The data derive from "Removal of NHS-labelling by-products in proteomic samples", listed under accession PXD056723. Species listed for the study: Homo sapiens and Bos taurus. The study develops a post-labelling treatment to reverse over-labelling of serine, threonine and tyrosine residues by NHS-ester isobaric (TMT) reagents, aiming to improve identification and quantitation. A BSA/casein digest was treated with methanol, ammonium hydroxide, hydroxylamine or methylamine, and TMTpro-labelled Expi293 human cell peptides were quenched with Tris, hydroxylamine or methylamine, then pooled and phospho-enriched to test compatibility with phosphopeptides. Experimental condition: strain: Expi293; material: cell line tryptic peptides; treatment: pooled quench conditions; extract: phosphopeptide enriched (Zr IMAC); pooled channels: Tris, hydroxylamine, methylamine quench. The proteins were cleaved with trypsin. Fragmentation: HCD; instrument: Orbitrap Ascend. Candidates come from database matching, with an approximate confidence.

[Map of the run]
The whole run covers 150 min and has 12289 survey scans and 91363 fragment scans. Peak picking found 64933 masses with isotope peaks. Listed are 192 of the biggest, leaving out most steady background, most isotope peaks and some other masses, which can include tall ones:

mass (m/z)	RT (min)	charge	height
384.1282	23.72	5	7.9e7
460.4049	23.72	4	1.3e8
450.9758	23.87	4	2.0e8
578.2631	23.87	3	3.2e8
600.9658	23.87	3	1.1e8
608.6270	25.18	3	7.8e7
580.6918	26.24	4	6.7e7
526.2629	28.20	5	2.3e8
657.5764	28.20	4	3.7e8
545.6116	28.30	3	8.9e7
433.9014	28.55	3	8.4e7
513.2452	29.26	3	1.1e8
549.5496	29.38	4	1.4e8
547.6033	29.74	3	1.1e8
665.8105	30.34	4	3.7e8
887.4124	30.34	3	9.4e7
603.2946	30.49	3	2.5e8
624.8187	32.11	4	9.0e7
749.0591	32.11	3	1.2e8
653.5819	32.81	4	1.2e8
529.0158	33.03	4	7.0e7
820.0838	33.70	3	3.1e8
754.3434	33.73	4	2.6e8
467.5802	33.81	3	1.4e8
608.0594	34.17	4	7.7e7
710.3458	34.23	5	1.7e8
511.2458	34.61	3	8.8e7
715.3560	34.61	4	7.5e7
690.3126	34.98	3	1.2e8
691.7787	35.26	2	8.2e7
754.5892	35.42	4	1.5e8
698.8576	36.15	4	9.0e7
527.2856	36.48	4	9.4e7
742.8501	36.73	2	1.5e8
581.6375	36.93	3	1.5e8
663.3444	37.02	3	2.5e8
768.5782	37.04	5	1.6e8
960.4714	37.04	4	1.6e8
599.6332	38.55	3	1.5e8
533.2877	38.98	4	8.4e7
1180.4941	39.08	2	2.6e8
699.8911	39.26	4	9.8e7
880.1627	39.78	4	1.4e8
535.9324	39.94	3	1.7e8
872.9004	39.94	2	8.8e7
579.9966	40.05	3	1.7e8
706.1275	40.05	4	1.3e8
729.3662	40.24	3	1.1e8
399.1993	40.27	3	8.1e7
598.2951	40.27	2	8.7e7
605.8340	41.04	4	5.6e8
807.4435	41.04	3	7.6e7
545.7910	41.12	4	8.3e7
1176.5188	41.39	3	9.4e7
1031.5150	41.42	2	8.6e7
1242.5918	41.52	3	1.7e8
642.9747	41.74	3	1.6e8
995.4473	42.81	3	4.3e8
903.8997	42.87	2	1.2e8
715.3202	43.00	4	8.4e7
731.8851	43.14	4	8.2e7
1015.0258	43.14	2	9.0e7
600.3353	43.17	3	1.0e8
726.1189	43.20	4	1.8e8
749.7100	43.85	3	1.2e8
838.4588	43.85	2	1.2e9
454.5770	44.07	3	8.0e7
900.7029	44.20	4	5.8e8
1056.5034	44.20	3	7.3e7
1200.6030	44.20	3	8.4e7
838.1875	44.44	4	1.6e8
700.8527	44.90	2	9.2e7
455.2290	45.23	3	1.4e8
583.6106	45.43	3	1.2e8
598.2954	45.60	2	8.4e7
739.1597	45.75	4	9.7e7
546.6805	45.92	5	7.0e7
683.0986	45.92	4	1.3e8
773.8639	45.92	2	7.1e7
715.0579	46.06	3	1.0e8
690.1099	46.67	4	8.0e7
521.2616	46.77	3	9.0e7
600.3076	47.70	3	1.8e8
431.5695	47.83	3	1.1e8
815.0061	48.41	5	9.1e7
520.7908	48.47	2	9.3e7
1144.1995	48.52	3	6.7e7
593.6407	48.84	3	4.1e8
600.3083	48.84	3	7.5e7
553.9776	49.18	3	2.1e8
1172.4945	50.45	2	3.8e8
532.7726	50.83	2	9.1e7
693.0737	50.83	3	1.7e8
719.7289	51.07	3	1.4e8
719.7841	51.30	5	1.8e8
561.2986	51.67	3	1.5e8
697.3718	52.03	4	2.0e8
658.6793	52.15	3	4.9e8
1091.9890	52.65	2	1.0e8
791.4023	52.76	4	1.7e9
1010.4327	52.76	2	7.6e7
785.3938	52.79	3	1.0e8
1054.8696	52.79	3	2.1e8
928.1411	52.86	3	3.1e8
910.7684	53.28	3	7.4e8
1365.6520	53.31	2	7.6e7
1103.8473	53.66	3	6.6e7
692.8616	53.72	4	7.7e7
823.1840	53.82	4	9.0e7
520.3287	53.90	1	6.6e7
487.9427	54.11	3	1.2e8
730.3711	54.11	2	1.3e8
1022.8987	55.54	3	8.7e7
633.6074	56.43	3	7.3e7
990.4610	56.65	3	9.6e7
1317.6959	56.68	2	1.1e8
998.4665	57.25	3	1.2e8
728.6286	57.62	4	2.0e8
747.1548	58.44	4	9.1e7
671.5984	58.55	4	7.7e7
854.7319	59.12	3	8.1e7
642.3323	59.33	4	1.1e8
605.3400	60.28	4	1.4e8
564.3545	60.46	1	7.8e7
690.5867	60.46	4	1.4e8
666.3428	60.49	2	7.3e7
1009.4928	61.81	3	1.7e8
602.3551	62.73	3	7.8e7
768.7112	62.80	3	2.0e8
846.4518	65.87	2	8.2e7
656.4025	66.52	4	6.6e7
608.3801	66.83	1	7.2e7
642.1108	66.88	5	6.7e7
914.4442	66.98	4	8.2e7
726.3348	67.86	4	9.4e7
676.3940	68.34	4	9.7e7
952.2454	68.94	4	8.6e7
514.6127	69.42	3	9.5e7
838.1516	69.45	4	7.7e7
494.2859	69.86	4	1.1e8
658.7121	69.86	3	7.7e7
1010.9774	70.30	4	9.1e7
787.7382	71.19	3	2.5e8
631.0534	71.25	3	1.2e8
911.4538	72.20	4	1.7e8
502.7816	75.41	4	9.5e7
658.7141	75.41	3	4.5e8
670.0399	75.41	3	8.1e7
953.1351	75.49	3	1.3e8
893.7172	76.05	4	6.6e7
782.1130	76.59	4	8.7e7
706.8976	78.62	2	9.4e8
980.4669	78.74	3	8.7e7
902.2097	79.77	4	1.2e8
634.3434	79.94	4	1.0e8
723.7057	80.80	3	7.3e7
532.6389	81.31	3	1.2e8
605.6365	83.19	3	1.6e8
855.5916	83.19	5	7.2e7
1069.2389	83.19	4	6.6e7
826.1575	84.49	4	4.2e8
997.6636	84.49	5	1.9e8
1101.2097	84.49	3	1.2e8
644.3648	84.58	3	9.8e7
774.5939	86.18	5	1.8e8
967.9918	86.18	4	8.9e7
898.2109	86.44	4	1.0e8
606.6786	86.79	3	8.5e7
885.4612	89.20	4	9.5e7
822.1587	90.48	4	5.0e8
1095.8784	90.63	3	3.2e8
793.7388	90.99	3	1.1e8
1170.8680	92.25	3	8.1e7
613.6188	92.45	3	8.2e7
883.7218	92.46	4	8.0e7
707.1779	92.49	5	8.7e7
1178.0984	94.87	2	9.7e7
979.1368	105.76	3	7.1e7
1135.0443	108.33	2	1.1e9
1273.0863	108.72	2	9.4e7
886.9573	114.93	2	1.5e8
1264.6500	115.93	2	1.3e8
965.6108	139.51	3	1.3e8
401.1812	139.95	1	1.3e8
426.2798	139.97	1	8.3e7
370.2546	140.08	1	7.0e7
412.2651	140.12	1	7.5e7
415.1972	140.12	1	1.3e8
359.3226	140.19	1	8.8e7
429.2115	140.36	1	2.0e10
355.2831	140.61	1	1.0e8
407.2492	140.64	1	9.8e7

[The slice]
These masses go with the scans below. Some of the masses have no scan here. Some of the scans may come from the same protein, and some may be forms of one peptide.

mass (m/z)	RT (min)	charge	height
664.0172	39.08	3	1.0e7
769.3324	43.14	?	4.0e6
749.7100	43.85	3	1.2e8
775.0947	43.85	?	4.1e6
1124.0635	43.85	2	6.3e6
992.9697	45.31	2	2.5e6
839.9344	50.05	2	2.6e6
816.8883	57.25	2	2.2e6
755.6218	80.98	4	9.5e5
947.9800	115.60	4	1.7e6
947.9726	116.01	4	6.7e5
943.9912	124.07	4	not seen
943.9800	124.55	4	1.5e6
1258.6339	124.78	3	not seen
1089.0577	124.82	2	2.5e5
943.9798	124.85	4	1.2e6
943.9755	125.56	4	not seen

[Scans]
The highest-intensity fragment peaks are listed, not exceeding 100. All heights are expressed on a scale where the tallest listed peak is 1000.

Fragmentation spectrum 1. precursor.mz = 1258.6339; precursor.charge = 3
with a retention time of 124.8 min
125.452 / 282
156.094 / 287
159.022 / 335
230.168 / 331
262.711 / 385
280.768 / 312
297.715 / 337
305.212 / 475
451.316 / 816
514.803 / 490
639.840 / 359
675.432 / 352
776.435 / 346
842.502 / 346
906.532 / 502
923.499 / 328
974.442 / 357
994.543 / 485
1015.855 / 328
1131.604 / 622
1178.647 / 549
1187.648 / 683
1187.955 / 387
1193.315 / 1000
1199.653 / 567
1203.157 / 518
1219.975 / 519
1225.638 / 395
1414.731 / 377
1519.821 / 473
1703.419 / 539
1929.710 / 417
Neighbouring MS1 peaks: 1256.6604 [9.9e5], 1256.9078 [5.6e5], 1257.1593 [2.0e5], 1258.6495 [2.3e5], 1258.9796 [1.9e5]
Hits:
1. (+304.21)-QTELFAHFIQPSAQK(+304.21)S(+79.97)PTS(+79.97)PLNMK(+304.21) at M+1 [0.45]
2. (+304.21)-QTELFAHFIQPS(+79.97)AQK(+304.21)SPTS(+79.97)PLNMK(+304.21) at M+1 [0.20]
3. (+304.21)-QTELFAHFIQPSAQK(+304.21)SPT(+79.97)S(+79.97)PLNMK(+304.21) at M+1 [0.10]
Too few site-determining ions to place the modification firmly.
Source protein: SWI/SNF-related matrix-associated actin-dependent regulator of chromatin subfamily A member 1 (SMARCA1, P28370), if the peptide is right
Fragment ions for the first candidate: 451.316 y1, 1131.604 b7, 906.532 y5, 994.543 b6, 305.212 cleaved tag, 1519.821 b10, 1225.638 parent-H3PO4^3+, 639.840 b8^2+, 776.435 b4, 923.499 b5

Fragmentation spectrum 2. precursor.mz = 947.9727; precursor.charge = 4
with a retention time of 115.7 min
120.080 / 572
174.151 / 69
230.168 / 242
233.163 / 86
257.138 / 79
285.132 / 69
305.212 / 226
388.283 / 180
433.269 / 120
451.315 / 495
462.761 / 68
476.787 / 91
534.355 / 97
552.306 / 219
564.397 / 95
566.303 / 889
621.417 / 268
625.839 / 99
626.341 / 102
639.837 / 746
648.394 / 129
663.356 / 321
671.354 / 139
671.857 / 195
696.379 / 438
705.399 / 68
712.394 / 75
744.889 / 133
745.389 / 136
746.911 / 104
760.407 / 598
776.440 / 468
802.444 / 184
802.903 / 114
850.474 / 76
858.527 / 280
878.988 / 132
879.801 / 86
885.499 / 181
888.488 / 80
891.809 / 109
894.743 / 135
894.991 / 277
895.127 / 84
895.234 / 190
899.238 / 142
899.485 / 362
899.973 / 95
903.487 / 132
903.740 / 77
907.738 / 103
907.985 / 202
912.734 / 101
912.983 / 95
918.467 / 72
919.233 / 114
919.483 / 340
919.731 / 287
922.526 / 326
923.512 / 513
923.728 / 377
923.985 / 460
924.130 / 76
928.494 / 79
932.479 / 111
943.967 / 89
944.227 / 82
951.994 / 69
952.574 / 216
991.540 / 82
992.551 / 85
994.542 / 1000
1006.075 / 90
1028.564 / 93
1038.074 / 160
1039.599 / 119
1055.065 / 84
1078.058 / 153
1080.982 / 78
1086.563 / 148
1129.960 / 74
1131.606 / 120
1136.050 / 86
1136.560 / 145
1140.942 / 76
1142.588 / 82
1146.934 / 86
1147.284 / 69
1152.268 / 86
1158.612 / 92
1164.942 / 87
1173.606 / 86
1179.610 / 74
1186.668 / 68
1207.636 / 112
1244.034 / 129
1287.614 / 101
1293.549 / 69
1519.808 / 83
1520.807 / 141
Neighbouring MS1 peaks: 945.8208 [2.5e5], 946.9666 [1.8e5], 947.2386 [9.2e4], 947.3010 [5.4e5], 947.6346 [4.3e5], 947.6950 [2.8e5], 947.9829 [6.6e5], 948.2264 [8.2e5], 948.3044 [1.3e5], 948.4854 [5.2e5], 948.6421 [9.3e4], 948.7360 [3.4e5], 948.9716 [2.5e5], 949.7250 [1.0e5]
Hits:
1. (+304.21)-QTELFAHFIQPSAQK(+304.21)S(+79.97)PTS(+79.97)PLNM(+15.99)K(+304.21) [0.75]
2. (+304.21)-QTELFAHFIQPSAQK(+304.21)SPT(+79.97)S(+79.97)PLNM(+15.99)K(+304.21) [0.10]
Too few site-determining ions to place the modification firmly.
Source protein: SWI/SNF-related matrix-associated actin-dependent regulator of chromatin subfamily A member 1 (SMARCA1, P28370)
Fragment ions for the first candidate: 994.542 b6, 566.303 b7^2+, 639.837 b8^2+, 760.407 b10^2+, 120.080 imm(F), 923.512 b5, 451.315 y1, 776.440 b4, 696.379 b9^2+, 922.526 y5, 663.356 b3, 858.527 y5-CH4SO, 305.212 cleaved tag, 1086.563 y14-H3PO4^2+, 1520.807 b10 isotope, 648.394 y3-CH4SO, 1131.606 b7, 433.269 b1, 1287.614 y8, 534.355 y2-CH4SO, 943.967 y10^2+, 992.551 y6-H3PO4 isotope, 1519.808 b10, 991.540 y6-H3PO4, 257.138 int. HF-CO, 712.394 y3, 285.132 int. HF, 951.994 b14^2+

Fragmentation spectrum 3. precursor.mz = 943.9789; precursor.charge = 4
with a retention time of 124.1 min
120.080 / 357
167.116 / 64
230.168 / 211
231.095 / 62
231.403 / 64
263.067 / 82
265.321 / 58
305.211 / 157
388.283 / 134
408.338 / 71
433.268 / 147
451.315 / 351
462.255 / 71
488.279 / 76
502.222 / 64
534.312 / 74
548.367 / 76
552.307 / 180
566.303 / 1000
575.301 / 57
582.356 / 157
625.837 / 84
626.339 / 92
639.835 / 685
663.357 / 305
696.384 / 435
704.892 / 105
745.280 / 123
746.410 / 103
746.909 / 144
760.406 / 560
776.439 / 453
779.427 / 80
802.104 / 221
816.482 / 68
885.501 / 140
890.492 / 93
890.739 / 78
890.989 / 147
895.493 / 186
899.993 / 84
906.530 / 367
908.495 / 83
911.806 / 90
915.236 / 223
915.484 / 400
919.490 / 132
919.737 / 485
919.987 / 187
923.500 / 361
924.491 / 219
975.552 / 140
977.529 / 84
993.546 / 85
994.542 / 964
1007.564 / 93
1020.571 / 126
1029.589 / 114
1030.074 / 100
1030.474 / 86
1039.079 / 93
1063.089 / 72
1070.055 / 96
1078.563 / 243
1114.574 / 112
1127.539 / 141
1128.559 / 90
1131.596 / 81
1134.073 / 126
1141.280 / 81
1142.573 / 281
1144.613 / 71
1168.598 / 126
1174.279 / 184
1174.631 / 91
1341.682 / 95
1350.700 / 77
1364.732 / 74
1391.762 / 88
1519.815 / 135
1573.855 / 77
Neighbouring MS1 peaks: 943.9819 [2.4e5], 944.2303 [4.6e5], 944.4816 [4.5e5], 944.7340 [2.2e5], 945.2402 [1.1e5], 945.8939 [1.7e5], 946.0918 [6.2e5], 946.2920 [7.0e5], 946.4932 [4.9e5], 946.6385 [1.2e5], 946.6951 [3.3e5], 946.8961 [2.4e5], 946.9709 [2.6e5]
Hits:
1. (+304.21)-QTELFAHFIQPSAQK(+304.21)S(+79.97)PTS(+79.97)PLNMK(+304.21) [0.55]
2. (+304.21)-QTELFAHFIQPSAQK(+304.21)SPT(+79.97)S(+79.97)PLNMK(+304.21) [0.20]
3. (+304.21)-QTELFAHFIQPS(+79.97)AQK(+304.21)SPTS(+79.97)PLNMK(+304.21) [0.20]
Too few site-determining ions to place the modification firmly.
Source protein: SWI/SNF-related matrix-associated actin-dependent regulator of chromatin subfamily A member 1 (SMARCA1, P28370)
Fragment ions for the first candidate: 566.303 b7^2+, 994.542 b6, 639.835 b8^2+, 760.406 b10^2+, 919.737 parent-H3PO4^4+ isotope, 776.439 b4, 696.384 b9^2+, 906.530 y5, 923.500 b5, 120.080 imm(F), 451.315 y1, 663.357 b3, 1078.563 y14-H3PO4^2+, 919.987 parent-H3PO4^4+ 2nd isotope, 305.211 cleaved tag, 582.356 y2, 433.268 b1, 1127.539 y14^2+, 975.552 y6-H3PO4, 1519.815 b10, 919.490 parent-H3PO4^4+, 1114.574 b7-NH3, 1341.682 b18-H2O^2+, 1391.762 b9, 977.529 b6-NH3, 1131.596 b7, 1350.700 b18^2+, 488.279 y6-H3PO4^2+, 534.312 b2, 816.482 int. PSAQK(+304.21), 231.095 int. TE

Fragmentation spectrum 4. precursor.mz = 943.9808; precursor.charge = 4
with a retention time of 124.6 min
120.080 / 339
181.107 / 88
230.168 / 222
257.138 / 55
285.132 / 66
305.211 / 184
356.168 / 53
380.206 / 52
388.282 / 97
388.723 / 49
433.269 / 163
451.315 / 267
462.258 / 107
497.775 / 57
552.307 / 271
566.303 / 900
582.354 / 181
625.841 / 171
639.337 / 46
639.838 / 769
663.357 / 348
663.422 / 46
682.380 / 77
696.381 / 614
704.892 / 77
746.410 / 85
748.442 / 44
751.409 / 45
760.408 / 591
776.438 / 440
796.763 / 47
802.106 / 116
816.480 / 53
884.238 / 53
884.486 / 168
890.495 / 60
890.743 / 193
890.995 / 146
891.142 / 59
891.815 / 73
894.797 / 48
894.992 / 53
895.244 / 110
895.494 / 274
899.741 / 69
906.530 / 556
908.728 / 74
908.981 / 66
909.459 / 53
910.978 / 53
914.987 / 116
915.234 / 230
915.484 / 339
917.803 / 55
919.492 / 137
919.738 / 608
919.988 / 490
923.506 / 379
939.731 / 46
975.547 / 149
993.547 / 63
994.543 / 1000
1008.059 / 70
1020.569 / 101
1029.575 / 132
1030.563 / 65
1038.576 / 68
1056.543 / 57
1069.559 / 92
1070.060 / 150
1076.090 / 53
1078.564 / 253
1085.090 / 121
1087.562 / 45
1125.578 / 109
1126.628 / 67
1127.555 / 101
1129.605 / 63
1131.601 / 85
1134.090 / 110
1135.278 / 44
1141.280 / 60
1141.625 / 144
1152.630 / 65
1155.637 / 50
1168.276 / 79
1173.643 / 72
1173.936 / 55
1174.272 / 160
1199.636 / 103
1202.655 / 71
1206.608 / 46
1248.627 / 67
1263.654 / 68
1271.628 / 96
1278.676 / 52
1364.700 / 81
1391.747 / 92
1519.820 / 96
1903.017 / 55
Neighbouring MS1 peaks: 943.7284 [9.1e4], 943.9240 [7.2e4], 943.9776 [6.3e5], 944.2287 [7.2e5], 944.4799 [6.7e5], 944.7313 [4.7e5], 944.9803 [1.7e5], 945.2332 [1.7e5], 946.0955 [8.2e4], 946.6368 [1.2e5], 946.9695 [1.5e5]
Hits:
1. (+304.21)-QTELFAHFIQPSAQK(+304.21)S(+79.97)PTS(+79.97)PLNMK(+304.21) [0.80]
2. (+304.21)-QTELFAHFIQPS(+79.97)AQK(+304.21)SPTS(+79.97)PLNMK(+304.21) [0.15]
Too few site-determining ions to place the modification firmly.
Source protein: SWI/SNF-related matrix-associated actin-dependent regulator of chromatin subfamily A member 1 (SMARCA1, P28370)
Fragment ions for the first candidate: 994.543 b6, 566.303 b7^2+, 639.838 b8^2+, 696.381 b9^2+, 760.408 b10^2+, 906.530 y5, 776.438 b4, 923.506 b5, 663.357 b3, 120.080 imm(F), 451.315 y1, 1078.564 y14-H3PO4^2+, 305.211 cleaved tag, 582.354 y2, 433.269 b1, 975.547 y6-H3PO4, 919.492 parent-H3PO4^4+, 1127.555 y14^2+, 1519.820 b10, 1271.628 y8, 1391.747 b9, 1131.601 b7, 1173.643 y8-H3PO4, 1202.655 b16-H3PO4^2+, 285.132 int. HF, 257.138 int. HF-CO, 356.168 int. FAH, 816.480 int. PSAQK(+304.21), 1278.676 b8, 939.731 parent-NH3^4+, 751.409 b10-H2O^2+, 748.442 a4

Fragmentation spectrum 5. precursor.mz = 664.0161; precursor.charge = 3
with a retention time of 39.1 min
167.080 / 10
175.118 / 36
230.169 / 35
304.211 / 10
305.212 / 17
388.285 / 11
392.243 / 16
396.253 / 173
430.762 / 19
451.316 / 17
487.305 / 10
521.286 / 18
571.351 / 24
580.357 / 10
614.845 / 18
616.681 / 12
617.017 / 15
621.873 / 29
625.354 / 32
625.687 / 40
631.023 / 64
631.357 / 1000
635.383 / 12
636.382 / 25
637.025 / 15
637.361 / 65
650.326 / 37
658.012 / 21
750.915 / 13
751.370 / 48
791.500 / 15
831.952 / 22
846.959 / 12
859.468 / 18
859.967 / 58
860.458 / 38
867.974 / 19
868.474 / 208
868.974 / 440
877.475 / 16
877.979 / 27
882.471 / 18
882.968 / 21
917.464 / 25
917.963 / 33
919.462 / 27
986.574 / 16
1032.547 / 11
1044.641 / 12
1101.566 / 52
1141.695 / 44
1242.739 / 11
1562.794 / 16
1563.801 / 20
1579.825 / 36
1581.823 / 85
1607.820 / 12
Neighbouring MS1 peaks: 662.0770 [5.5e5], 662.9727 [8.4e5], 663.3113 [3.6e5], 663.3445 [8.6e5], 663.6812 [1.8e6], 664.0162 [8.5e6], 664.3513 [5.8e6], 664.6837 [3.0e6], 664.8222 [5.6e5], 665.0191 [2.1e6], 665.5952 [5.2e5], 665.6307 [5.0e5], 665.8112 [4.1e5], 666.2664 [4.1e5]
Hits:
1. (+304.21)-SEETPAIS(+79.97)PSK(+304.21)R [0.99]
Source protein: Isoform 2 of Deoxyuridine 5'-triphosphate nucleotidohydrolase, mitochondrial (DUT, P33316-2)
Fragment ions: 631.357 parent-H3PO4^3+, 396.253 y4^2+, 1101.566 b8-H3PO4, 751.370 b4, 1141.695 y8-H3PO4, 650.326 b3, 175.118 y1, 621.873 y9-H3PO4^2+, 919.462 b6, 571.351 y8-H3PO4^2+, 658.012 parent-H2O^3+, 430.762 y5-H3PO4^2+, 521.286 b2, 305.212 cleaved tag, 392.243 b1, 791.500 y4, 750.915 y11-H3PO4^2+, 1044.641 y7-H3PO4, 1242.739 y9-H3PO4, 1032.547 b7, 487.305 y6-H3PO4^2+, 304.211 y2^2+

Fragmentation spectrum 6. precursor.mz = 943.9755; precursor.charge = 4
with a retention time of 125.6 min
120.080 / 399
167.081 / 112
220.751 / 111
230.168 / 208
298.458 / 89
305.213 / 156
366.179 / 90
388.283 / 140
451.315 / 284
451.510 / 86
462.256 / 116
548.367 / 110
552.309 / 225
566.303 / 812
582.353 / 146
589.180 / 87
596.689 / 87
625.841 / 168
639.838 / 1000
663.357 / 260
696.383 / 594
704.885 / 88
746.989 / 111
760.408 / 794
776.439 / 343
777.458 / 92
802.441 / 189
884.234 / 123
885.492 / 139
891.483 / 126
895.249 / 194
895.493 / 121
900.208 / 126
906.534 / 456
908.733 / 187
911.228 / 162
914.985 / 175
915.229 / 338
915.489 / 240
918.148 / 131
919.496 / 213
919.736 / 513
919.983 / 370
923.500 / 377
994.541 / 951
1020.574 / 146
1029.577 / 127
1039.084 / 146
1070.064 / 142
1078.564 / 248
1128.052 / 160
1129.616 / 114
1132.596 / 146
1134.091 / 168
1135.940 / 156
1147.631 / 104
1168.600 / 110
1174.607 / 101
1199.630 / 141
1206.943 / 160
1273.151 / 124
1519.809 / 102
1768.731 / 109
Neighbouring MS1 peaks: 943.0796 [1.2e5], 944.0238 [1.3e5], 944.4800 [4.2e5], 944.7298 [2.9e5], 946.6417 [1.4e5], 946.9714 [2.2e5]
Hits:
1. (+304.21)-QTELFAHFIQPSAQK(+304.21)S(+79.97)PTS(+79.97)PLNMK(+304.21) [0.55]
2. (+304.21)-QTELFAHFIQPS(+79.97)AQK(+304.21)SPTS(+79.97)PLNMK(+304.21) [0.20]
3. (+304.21)-QTELFAHFIQPSAQK(+304.21)SPT(+79.97)S(+79.97)PLNMK(+304.21) [0.10]
4. (+304.21)-QTELFAHFIQPS(+79.97)AQK(+304.21)S(+79.97)PTSPLNMK(+304.21) [0.05]
Too few site-determining ions to place the modification firmly.
Source protein: SWI/SNF-related matrix-associated actin-dependent regulator of chromatin subfamily A member 1 (SMARCA1, P28370)
Fragment ions for the first candidate: 639.838 b8^2+, 994.541 b6, 566.303 b7^2+, 760.408 b10^2+, 696.383 b9^2+, 906.534 y5, 120.080 imm(F), 923.500 b5, 776.439 b4, 451.315 y1, 663.357 b3, 1078.564 y14-H3PO4^2+, 305.213 cleaved tag, 582.353 y2, 1519.809 b10

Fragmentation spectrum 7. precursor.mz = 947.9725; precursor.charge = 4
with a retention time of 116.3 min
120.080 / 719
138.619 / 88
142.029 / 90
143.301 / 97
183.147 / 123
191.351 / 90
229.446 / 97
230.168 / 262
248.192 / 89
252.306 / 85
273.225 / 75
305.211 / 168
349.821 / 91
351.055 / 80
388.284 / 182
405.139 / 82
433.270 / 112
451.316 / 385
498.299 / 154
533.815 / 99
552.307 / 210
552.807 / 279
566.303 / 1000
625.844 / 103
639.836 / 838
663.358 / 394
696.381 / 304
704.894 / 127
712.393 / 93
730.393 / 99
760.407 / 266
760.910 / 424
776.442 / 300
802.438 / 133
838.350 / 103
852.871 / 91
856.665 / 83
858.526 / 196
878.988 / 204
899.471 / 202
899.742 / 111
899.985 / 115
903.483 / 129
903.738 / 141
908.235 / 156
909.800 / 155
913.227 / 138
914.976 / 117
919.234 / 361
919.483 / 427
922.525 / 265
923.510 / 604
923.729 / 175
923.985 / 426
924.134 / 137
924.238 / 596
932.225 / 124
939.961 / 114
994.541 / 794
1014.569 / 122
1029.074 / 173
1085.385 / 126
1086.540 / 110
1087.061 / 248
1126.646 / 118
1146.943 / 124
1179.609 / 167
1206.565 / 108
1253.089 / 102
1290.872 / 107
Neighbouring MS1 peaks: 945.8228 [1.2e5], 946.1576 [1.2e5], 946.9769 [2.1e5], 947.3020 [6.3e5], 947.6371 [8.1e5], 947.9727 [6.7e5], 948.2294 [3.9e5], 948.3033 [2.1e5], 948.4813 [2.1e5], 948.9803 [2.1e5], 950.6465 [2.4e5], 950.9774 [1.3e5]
Hits:
1. (+304.21)-QTELFAHFIQPSAQK(+304.21)S(+79.97)PTS(+79.97)PLNM(+15.99)K(+304.21) [0.45]
2. (+304.21)-QTELFAHFIQPS(+79.97)AQK(+304.21)SPTS(+79.97)PLNM(+15.99)K(+304.21) [0.20]
3. (+304.21)-QTELFAHFIQPSAQK(+304.21)SPT(+79.97)S(+79.97)PLNM(+15.99)K(+304.21) [0.15]
4. (+304.21)-QTELFAHFIQPS(+79.97)AQK(+304.21)S(+79.97)PTSPLNM(+15.99)K(+304.21) [0.05]
Too few site-determining ions to place the modification firmly.
Source protein: SWI/SNF-related matrix-associated actin-dependent regulator of chromatin subfamily A member 1 (SMARCA1, P28370)
Fragment ions for the first candidate: 566.303 b7^2+, 639.836 b8^2+, 994.541 b6, 120.080 imm(F), 923.510 b5, 760.910 b10^2+ isotope, 663.358 b3, 451.316 y1, 696.381 b9^2+, 776.442 b4, 760.407 b10^2+, 922.525 y5, 858.526 y5-CH4SO, 305.211 cleaved tag, 433.270 b1, 712.393 y3

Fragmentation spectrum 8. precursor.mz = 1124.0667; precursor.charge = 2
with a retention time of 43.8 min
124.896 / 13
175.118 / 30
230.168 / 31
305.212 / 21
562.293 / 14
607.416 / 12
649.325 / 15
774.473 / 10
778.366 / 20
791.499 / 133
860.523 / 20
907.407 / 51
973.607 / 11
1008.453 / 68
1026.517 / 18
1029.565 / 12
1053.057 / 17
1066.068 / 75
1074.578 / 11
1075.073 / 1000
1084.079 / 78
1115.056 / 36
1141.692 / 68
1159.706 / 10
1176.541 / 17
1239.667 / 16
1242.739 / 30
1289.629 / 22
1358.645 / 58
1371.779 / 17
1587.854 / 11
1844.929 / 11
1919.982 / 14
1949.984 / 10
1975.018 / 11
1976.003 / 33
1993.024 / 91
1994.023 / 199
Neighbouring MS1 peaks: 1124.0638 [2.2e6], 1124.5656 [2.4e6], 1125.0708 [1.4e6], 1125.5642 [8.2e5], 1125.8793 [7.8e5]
Against scan 5, the neutral mass is about 257.09 Da heavier. Recurring here: that scan's y1 and y4. Moved by the same mass: that scan's b1 to 649.325 (b3 here), b2 to 778.366 (b4 here), b3 to 907.407 (b5 here), b4 to 1008.453 (b6 here), b6 to 1176.541 (b8 here).
Hits:
1. (+304.21)-PC(+57.02)SEETPAIS(+79.97)PSK(+304.21)R [0.99]
Source protein: Isoform 2 of Deoxyuridine 5'-triphosphate nucleotidohydrolase, mitochondrial (DUT, P33316-2)
Fragment ions: 1075.073 parent-H3PO4^2+, 791.499 y4, 1141.692 y8-H3PO4, 1008.453 b6, 1358.645 b10-H3PO4, 907.407 b5, 1115.056 parent-H2O^2+, 175.118 y1, 1242.739 y9-H3PO4, 1289.629 b9, 305.212 cleaved tag, 778.366 b4, 860.523 y5-H3PO4, 1371.779 y10-H3PO4, 1176.541 b8, 1239.667 y8, 649.325 b3, 562.293 b2, 607.416 y2, 973.607 y6-H3PO4, 1975.018 b13-H3PO4, 1587.854 y12-H3PO4, 774.473 y4-NH3

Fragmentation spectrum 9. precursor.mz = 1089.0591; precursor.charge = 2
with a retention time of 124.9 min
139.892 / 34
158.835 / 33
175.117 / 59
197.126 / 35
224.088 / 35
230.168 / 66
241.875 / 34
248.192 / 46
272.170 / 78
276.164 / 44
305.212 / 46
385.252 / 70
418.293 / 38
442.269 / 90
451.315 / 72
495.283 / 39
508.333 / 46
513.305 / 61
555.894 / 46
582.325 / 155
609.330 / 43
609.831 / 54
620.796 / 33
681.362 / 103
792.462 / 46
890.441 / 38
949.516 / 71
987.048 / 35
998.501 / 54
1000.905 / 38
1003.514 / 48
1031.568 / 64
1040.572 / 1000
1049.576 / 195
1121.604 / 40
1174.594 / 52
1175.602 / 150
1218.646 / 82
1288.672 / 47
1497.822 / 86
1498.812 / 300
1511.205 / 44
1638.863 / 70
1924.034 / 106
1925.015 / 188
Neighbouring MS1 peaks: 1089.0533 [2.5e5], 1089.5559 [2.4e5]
Hits:
1. (+304.21)-HAS(+79.97)PILPITEFSDIPR [0.99]
Source protein: Lamina-associated polypeptide 2, isoforms beta/gamma (TMPO, P42167)
Fragment ions: 582.325 b3-H3PO4, 442.269 b1, 1497.822 y13, 272.170 y2, 385.252 y3, 513.305 b2, 175.117 y1, 1174.594 y10, 1003.514 b6, 305.212 cleaved tag, 792.462 b5-H3PO4, 890.441 b5

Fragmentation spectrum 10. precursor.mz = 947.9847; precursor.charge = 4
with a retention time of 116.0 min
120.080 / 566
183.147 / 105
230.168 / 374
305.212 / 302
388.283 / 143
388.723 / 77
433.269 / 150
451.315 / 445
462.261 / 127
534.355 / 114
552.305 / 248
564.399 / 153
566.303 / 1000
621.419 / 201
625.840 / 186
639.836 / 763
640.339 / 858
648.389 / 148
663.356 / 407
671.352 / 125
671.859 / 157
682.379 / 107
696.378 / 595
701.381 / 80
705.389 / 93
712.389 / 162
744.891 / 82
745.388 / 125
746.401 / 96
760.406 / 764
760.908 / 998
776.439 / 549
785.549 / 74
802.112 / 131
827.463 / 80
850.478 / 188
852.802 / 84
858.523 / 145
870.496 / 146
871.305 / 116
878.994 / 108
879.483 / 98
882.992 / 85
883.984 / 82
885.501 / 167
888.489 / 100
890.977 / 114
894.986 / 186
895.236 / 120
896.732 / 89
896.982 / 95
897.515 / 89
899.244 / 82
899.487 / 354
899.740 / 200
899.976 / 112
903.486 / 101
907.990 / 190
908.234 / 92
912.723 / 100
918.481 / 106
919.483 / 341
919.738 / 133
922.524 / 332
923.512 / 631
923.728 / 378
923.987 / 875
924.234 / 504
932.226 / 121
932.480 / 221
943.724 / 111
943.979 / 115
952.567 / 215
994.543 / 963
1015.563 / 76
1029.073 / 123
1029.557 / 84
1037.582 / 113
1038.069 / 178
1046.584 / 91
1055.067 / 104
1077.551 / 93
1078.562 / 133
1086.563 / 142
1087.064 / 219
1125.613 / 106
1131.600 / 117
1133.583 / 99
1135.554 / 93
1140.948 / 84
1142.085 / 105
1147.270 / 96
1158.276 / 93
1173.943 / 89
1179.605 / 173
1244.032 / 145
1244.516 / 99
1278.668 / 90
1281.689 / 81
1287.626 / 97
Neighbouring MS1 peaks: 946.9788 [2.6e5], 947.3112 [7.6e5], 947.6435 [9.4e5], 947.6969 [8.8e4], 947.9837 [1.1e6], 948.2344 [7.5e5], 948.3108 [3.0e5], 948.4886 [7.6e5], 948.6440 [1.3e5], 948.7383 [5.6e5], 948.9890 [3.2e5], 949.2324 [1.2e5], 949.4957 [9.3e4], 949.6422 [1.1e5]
Hits:
1. (+304.21)-QTELFAHFIQPSAQK(+304.21)S(+79.97)PTS(+79.97)PLNM(+15.99)K(+304.21) [0.70]
2. (+304.21)-QTELFAHFIQPS(+79.97)AQK(+304.21)SPTS(+79.97)PLNM(+15.99)K(+304.21) [0.10]
3. (+304.21)-QTELFAHFIQPSAQK(+304.21)S(+79.97)PT(+79.97)SPLNM(+15.99)K(+304.21) [0.05]
4. (+304.21)-QTELFAHFIQPSAQK(+304.21)SPT(+79.97)S(+79.97)PLNM(+15.99)K(+304.21) [0.05]
Too few site-determining ions to place the modification firmly.
Source protein: SWI/SNF-related matrix-associated actin-dependent regulator of chromatin subfamily A member 1 (SMARCA1, P28370)
Fragment ions for the first candidate: 566.303 b7^2+, 760.908 b10^2+ isotope, 994.543 b6, 640.339 b8^2+ isotope, 760.406 b10^2+, 639.836 b8^2+, 923.512 b5, 696.378 b9^2+, 120.080 imm(F), 776.439 b4, 451.315 y1, 663.356 b3, 922.524 y5, 305.212 cleaved tag, 1087.064 y14-H3PO4^2+ isotope, 712.389 y3, 433.269 b1, 648.389 y3-CH4SO, 858.523 y5-CH4SO, 1086.563 y14-H3PO4^2+, 1131.600 b7, 943.979 parent-NH3^4+ isotope, 534.355 y2-CH4SO, 943.724 parent-NH3^4+, 1287.626 y8, 1135.554 y14^2+, 1278.668 b8

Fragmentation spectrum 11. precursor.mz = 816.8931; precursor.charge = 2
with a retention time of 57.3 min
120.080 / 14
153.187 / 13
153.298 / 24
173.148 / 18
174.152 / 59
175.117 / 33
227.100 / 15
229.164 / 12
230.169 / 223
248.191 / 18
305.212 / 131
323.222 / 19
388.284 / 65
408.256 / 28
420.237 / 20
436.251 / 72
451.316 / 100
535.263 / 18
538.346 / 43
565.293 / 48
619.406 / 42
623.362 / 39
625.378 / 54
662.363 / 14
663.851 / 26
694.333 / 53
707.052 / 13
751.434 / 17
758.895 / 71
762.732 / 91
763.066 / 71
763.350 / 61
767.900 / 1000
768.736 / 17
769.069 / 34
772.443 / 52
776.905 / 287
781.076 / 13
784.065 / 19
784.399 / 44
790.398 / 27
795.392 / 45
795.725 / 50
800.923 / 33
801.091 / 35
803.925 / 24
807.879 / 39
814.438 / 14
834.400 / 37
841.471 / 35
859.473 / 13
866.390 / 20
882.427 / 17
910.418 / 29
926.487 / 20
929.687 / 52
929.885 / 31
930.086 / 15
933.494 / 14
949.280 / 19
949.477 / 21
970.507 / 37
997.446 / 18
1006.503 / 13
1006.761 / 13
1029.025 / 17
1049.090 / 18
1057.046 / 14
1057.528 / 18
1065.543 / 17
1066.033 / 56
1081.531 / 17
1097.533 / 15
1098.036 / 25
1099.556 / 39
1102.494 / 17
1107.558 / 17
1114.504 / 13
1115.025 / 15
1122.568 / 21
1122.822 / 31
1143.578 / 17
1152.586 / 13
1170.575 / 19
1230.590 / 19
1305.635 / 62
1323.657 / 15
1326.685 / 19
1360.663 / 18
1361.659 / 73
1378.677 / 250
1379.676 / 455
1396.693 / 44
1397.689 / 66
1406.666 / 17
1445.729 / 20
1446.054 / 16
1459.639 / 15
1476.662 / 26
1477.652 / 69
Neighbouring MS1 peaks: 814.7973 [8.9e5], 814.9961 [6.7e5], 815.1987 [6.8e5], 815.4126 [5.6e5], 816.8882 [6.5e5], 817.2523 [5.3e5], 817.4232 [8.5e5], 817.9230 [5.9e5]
Hits:
1. (+304.21)-MEES(+79.97)FSSK(+304.21) [0.99]
Source protein: Lamina-associated polypeptide 2, isoforms beta/gamma (TMPO, P42167)
Fragment ions: 767.900 parent-H3PO4^2+, 305.212 cleaved tag, 451.316 y1, 436.251 b1, 763.350 b4-H3PO4, 625.378 y3, 694.333 b3, 772.443 y4, 565.293 b2, 538.346 y2, 807.879 parent-H2O^2+, 1099.556 y7-H3PO4, 970.507 y6-H3PO4, 841.471 y5-H3PO4, 910.418 b5-H3PO4, 408.256 a1, 997.446 b6-H3PO4, 120.080 imm(F)

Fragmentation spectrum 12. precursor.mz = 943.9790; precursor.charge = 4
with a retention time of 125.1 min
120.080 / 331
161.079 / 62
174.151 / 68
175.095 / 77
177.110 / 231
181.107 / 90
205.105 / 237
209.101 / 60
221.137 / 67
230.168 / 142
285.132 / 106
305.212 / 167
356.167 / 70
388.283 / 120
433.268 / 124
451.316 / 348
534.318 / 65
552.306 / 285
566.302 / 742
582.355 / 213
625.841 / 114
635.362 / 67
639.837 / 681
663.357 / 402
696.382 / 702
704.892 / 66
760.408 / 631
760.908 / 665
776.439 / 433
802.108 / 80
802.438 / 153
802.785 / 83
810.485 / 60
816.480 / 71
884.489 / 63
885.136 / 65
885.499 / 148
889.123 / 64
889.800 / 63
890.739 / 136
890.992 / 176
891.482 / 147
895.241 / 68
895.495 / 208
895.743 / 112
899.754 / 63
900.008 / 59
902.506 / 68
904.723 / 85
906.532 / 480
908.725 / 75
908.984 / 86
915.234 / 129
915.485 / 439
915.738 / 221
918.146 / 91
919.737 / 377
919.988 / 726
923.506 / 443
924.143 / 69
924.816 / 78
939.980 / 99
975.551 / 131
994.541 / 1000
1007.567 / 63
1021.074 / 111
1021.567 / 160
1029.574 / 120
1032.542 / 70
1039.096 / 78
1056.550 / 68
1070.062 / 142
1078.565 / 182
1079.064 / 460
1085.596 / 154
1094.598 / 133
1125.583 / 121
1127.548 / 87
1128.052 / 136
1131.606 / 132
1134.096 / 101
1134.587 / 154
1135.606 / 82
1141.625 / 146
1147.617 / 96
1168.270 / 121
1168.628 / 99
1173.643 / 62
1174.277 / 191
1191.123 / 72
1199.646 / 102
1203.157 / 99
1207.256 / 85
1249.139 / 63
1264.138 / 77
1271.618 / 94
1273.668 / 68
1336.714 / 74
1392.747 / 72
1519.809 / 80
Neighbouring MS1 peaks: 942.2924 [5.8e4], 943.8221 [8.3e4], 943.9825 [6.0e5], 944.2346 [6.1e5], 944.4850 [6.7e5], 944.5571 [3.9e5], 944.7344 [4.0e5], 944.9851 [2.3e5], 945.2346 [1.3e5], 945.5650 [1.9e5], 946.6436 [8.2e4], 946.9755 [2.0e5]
Hits:
1. (+304.21)-QTELFAHFIQPSAQK(+304.21)S(+79.97)PTS(+79.97)PLNMK(+304.21) [0.75]
2. (+304.21)-QTELFAHFIQPS(+79.97)AQK(+304.21)SPTS(+79.97)PLNMK(+304.21) [0.15]
Too few site-determining ions to place the modification firmly.
Source protein: SWI/SNF-related matrix-associated actin-dependent regulator of chromatin subfamily A member 1 (SMARCA1, P28370)
Fragment ions for the first candidate: 994.541 b6, 566.302 b7^2+, 696.382 b9^2+, 639.837 b8^2+, 760.908 b10^2+ isotope, 760.408 b10^2+, 906.532 y5, 1079.064 y14-H3PO4^2+ isotope, 923.506 b5, 776.439 b4, 663.357 b3, 451.316 y1, 120.080 imm(F), 582.355 y2, 1078.565 y14-H3PO4^2+, 305.212 cleaved tag, 1128.052 y14^2+ isotope, 1131.606 b7, 975.551 y6-H3PO4, 433.268 b1, 285.132 int. HF, 1271.618 y8, 181.107 int. AH-CO, 1127.548 y14^2+, 1519.809 b10, 816.480 int. PSAQK(+304.21), 356.167 int. FAH, 635.362 a3, 534.318 b2, 1173.643 y8-H3PO4, 209.101 int. AH

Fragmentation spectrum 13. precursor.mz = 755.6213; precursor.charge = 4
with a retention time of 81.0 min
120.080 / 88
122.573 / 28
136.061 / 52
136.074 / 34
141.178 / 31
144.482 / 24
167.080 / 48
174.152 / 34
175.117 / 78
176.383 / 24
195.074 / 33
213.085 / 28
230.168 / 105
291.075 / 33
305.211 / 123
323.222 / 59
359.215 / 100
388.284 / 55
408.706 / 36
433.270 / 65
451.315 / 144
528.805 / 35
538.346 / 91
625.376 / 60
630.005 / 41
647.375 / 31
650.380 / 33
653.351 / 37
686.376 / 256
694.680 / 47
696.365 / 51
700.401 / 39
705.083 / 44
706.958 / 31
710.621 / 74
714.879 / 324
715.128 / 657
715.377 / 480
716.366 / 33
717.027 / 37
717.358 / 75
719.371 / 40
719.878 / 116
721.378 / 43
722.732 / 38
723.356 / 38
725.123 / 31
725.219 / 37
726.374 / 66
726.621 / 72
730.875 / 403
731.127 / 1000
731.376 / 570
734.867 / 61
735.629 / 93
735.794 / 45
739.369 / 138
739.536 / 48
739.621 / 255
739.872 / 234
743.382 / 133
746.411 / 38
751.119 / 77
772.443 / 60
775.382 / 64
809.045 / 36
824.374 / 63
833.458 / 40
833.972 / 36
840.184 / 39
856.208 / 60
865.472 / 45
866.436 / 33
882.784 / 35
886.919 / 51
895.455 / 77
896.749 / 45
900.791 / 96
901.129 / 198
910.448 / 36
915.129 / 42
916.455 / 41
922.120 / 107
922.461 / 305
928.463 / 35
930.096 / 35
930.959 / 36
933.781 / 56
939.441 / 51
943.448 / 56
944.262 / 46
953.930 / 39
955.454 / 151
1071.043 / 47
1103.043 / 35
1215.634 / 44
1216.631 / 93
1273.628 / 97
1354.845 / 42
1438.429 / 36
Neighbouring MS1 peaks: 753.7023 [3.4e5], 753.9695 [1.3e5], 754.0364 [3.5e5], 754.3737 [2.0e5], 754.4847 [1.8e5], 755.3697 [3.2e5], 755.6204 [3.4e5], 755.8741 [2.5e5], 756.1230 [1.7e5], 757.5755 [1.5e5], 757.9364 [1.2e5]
Hits:
1. (+304.21)-GAAGRPLELSDFRM(+15.99)EES(+79.97)FSSK(+304.21) at M+1 [0.90]
Source protein: Lamina-associated polypeptide 2, isoforms beta/gamma (TMPO, P42167)
Fragment ions: 731.127 parent-H3PO4^4+ isotope, 731.376 parent-H3PO4^4+ 2nd isotope, 730.875 parent-H3PO4^4+, 686.376 b11^2+, 739.621 parent-CH4SO^4+ isotope, 739.872 parent-CH4SO^4+ 2nd isotope, 451.315 y1, 739.369 parent-CH4SO^4+, 305.211 cleaved tag, 359.215 b5^2+, 538.346 y2, 120.080 imm(F), 751.119 parent-NH3^4+, 433.270 b2, 775.382 y10-H3PO4^2+, 824.374 y10^2+, 772.443 y4, 625.376 y3, 939.441 y5, 700.401 b5-NH3, 528.805 b8^2+

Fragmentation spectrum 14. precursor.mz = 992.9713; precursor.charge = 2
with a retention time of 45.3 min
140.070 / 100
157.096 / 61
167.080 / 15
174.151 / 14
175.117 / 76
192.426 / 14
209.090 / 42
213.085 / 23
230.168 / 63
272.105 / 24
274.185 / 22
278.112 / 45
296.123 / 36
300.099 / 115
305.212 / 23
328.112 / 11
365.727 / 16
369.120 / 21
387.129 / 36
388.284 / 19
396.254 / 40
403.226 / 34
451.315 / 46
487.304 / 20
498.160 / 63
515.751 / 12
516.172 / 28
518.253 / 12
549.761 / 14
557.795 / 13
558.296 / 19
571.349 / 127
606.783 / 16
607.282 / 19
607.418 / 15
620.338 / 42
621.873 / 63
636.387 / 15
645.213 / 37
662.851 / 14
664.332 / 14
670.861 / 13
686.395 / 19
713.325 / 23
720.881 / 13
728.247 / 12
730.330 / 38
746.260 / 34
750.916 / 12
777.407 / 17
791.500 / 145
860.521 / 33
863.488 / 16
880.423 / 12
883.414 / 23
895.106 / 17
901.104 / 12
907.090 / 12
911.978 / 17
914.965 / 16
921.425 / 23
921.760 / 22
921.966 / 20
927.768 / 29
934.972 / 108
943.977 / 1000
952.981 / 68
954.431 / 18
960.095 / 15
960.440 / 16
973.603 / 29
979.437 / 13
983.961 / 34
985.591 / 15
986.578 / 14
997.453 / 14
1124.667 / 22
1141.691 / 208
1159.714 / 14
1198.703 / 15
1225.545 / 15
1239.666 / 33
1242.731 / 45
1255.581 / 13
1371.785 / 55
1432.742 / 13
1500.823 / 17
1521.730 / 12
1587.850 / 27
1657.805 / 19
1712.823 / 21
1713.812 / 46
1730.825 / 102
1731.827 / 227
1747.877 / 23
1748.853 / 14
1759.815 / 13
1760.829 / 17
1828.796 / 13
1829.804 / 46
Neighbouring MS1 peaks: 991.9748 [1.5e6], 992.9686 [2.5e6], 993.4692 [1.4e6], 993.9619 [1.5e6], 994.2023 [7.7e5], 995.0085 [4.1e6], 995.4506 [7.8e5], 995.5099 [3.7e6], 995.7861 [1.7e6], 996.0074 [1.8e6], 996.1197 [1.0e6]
Compared with scan 8, the neutral mass is about 262.19 Da lighter. Shared peaks include that scan's y1, y2, y4 and y8. Moved by the same mass: scan 8's b2 to 300.099, b3 to 387.129, b4 to 516.172, b5 to 645.213, b6 to 746.260.
Hits:
1. (+42.01)-PC(+57.02)SEETPAIS(+79.97)PSK(+304.21)R [0.99]
Source protein: Isoform 2 of Deoxyuridine 5'-triphosphate nucleotidohydrolase, mitochondrial (DUT, P33316-2)
Fragment ions: 943.977 parent-H3PO4^2+, 1141.691 y8-H3PO4, 791.500 y4, 571.349 y8-H3PO4^2+, 300.099 b2, 140.070 b1, 175.117 y1, 621.873 y9-H3PO4^2+, 498.160 b4-H2O, 1371.785 y10-H3PO4, 1242.731 y9-H3PO4, 620.338 y8^2+, 645.213 b5, 387.129 b3, 746.260 b6, 983.961 parent-H2O^2+, 860.521 y5-H3PO4, 1239.666 y8, 973.603 y6-H3PO4, 516.172 b4, 1587.850 y12-H3PO4, 272.105 a2, 1747.877 y13-H3PO4, 305.212 cleaved tag, 369.120 b3-H2O, 1712.823 b13-H3PO4, 686.395 y10-H3PO4^2+, 1500.823 y11-H3PO4, 607.418 y2, 670.861 y9^2+, 750.916 y11-H3PO4^2+, 728.247 b6-H2O

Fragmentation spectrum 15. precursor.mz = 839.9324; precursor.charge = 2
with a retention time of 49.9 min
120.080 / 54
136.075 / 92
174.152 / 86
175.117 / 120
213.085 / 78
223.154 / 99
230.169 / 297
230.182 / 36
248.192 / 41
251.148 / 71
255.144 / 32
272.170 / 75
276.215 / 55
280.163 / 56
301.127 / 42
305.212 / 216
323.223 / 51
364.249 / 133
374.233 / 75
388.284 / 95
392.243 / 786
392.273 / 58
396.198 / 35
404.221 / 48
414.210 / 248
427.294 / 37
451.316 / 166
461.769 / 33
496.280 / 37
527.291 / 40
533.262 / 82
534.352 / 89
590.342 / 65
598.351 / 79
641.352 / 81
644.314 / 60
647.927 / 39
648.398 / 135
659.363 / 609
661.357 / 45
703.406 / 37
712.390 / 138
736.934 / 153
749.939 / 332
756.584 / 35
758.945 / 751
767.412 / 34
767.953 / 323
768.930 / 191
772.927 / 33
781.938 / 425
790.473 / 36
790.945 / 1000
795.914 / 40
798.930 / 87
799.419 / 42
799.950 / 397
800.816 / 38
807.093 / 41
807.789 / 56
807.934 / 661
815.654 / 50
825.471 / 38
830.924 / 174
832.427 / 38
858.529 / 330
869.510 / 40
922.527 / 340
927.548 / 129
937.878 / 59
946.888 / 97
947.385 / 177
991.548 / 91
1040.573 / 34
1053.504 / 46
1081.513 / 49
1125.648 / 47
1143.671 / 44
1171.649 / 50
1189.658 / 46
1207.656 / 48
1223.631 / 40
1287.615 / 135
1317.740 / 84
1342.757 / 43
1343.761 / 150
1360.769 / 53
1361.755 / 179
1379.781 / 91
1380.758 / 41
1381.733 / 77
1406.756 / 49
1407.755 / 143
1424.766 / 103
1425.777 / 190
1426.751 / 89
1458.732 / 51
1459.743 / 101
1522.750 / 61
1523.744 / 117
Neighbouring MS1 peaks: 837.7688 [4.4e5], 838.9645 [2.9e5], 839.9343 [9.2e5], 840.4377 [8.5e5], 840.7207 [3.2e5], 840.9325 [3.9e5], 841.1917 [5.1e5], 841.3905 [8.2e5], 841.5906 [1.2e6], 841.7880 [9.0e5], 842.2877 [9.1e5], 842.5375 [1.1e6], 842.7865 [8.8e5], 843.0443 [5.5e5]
Hits:
1. (+304.21)-SPTS(+79.97)PLNM(+15.99)K(+304.21) [0.99]
Source protein: SWI/SNF-related matrix-associated actin-dependent regulator of chromatin subfamily A member 1 (SMARCA1, P28370)
Fragment ions: 790.945 parent-H3PO4^2+, 392.243 b1, 807.934 parent-CH4SO^2+, 659.363 b4-H3PO4, 922.527 y5, 858.529 y5-CH4SO, 305.212 cleaved tag, 830.924 parent-H2O^2+, 451.316 y1, 712.390 y3, 648.398 y3-CH4SO, 1287.615 y8, 364.249 a1, 991.548 y6-H3PO4, 534.352 y2-CH4SO, 598.351 y2, 590.342 b3, 644.314 y8^2+, 1081.513 b7, 1223.631 y8-CH4SO, 825.471 y4, 496.280 y6-H3PO4^2+, 461.769 y5^2+

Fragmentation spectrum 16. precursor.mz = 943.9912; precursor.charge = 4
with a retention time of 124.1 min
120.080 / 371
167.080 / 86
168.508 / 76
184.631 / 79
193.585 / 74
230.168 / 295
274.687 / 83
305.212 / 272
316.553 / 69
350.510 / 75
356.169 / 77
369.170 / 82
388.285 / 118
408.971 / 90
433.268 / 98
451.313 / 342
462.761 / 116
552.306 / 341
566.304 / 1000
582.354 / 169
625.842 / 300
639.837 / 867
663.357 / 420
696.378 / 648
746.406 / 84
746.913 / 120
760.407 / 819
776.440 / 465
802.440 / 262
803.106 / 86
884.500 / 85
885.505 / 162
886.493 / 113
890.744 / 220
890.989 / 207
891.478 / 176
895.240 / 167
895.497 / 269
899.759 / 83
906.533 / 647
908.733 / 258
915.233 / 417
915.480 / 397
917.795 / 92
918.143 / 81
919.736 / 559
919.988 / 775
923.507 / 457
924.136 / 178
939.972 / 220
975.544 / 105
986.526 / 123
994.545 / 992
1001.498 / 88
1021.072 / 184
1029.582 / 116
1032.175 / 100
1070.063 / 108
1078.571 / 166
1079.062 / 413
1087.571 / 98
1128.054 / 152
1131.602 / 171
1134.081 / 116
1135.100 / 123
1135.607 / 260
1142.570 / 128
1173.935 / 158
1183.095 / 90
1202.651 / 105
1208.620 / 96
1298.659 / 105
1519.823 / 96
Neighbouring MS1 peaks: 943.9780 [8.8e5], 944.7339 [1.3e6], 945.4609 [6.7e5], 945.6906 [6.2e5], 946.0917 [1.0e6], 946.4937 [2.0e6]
Hits:
1. (+304.21)-QTELFAHFIQPSAQK(+304.21)S(+79.97)PTS(+79.97)PLNMK(+304.21) [0.60]
2. (+304.21)-QTELFAHFIQPSAQK(+304.21)SPT(+79.97)S(+79.97)PLNMK(+304.21) [0.15]
3. (+304.21)-QTELFAHFIQPS(+79.97)AQK(+304.21)SPTS(+79.97)PLNMK(+304.21) [0.10]
Too few site-determining ions to place the modification firmly.
Source protein: SWI/SNF-related matrix-associated actin-dependent regulator of chromatin subfamily A member 1 (SMARCA1, P28370)
Fragment ions for the first candidate: 566.304 b7^2+, 994.545 b6, 639.837 b8^2+, 760.407 b10^2+, 696.378 b9^2+, 906.533 y5, 776.440 b4, 923.507 b5, 663.357 b3, 120.080 imm(F), 451.313 y1, 305.212 cleaved tag, 1131.602 b7, 582.354 y2, 1078.571 y14-H3PO4^2+, 986.526 y12-H3PO4^2+, 1202.651 b16-H3PO4^2+, 975.544 y6-H3PO4, 433.268 b1, 356.169 int. FAH

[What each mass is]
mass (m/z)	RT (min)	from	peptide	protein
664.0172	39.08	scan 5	(+304.21)-SEETPAIS(+79.97)PSK(+304.21)R	DUT
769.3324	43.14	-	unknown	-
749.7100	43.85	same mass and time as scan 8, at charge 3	(+304.21)-PC(+57.02)SEETPAIS(+79.97)PSK(+304.21)R	DUT
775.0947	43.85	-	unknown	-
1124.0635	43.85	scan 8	(+304.21)-PC(+57.02)SEETPAIS(+79.97)PSK(+304.21)R	DUT
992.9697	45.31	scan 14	(+42.01)-PC(+57.02)SEETPAIS(+79.97)PSK(+304.21)R	DUT
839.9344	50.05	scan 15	(+304.21)-SPTS(+79.97)PLNM(+15.99)K(+304.21)	SMARCA1
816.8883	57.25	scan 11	(+304.21)-MEES(+79.97)FSSK(+304.21)	TMPO
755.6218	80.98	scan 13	(+304.21)-GAAGRPLELSDFRM(+15.99)EES(+79.97)FSSK(+304.21) at M+1	TMPO
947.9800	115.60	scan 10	(+304.21)-QTELFAHFIQPSAQK(+304.21)S(+79.97)PTS(+79.97)PLNM(+15.99)K(+304.21) (site uncertain)	SMARCA1
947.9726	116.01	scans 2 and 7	(+304.21)-QTELFAHFIQPSAQK(+304.21)S(+79.97)PTS(+79.97)PLNM(+15.99)K(+304.21) (site uncertain)	SMARCA1
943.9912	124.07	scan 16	(+304.21)-QTELFAHFIQPSAQK(+304.21)S(+79.97)PTS(+79.97)PLNMK(+304.21) (site uncertain)	SMARCA1
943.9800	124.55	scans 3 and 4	(+304.21)-QTELFAHFIQPSAQK(+304.21)S(+79.97)PTS(+79.97)PLNMK(+304.21) (site uncertain)	SMARCA1
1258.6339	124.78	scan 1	(+304.21)-QTELFAHFIQPSAQK(+304.21)S(+79.97)PTS(+79.97)PLNMK(+304.21) at M+1 (only a guess)	SMARCA1, if the peptide is right
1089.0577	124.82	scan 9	(+304.21)-HAS(+79.97)PILPITEFSDIPR	TMPO
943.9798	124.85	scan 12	(+304.21)-QTELFAHFIQPSAQK(+304.21)S(+79.97)PTS(+79.97)PLNMK(+304.21) (site uncertain)	SMARCA1
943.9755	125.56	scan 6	(+304.21)-QTELFAHFIQPSAQK(+304.21)S(+79.97)PTS(+79.97)PLNMK(+304.21) (site uncertain)	SMARCA1

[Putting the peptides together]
- Scans 2, 3, 4, 6, 7, 10, 12, 15 and 16: 2 peptides of SWI/SNF-related matrix-associated actin-dependent regulator of chromatin subfamily A member 1 (SMARCA1, P28370). These scans cover residues 101-124 of its 1042 residues. Scan 1 may belong here too.
- Scans 5, 8 and 14: 2 peptides of Isoform 2 of Deoxyuridine 5'-triphosphate nucleotidohydrolase, mitochondrial (DUT, P33316-2). These scans cover residues 2-15 of its 164 residues.
- Scans 9, 11 and 13: 3 peptides of Lamina-associated polypeptide 2, isoforms beta/gamma (TMPO, P42167). These scans cover residues 304-319 and 369-389 of its 454 residues.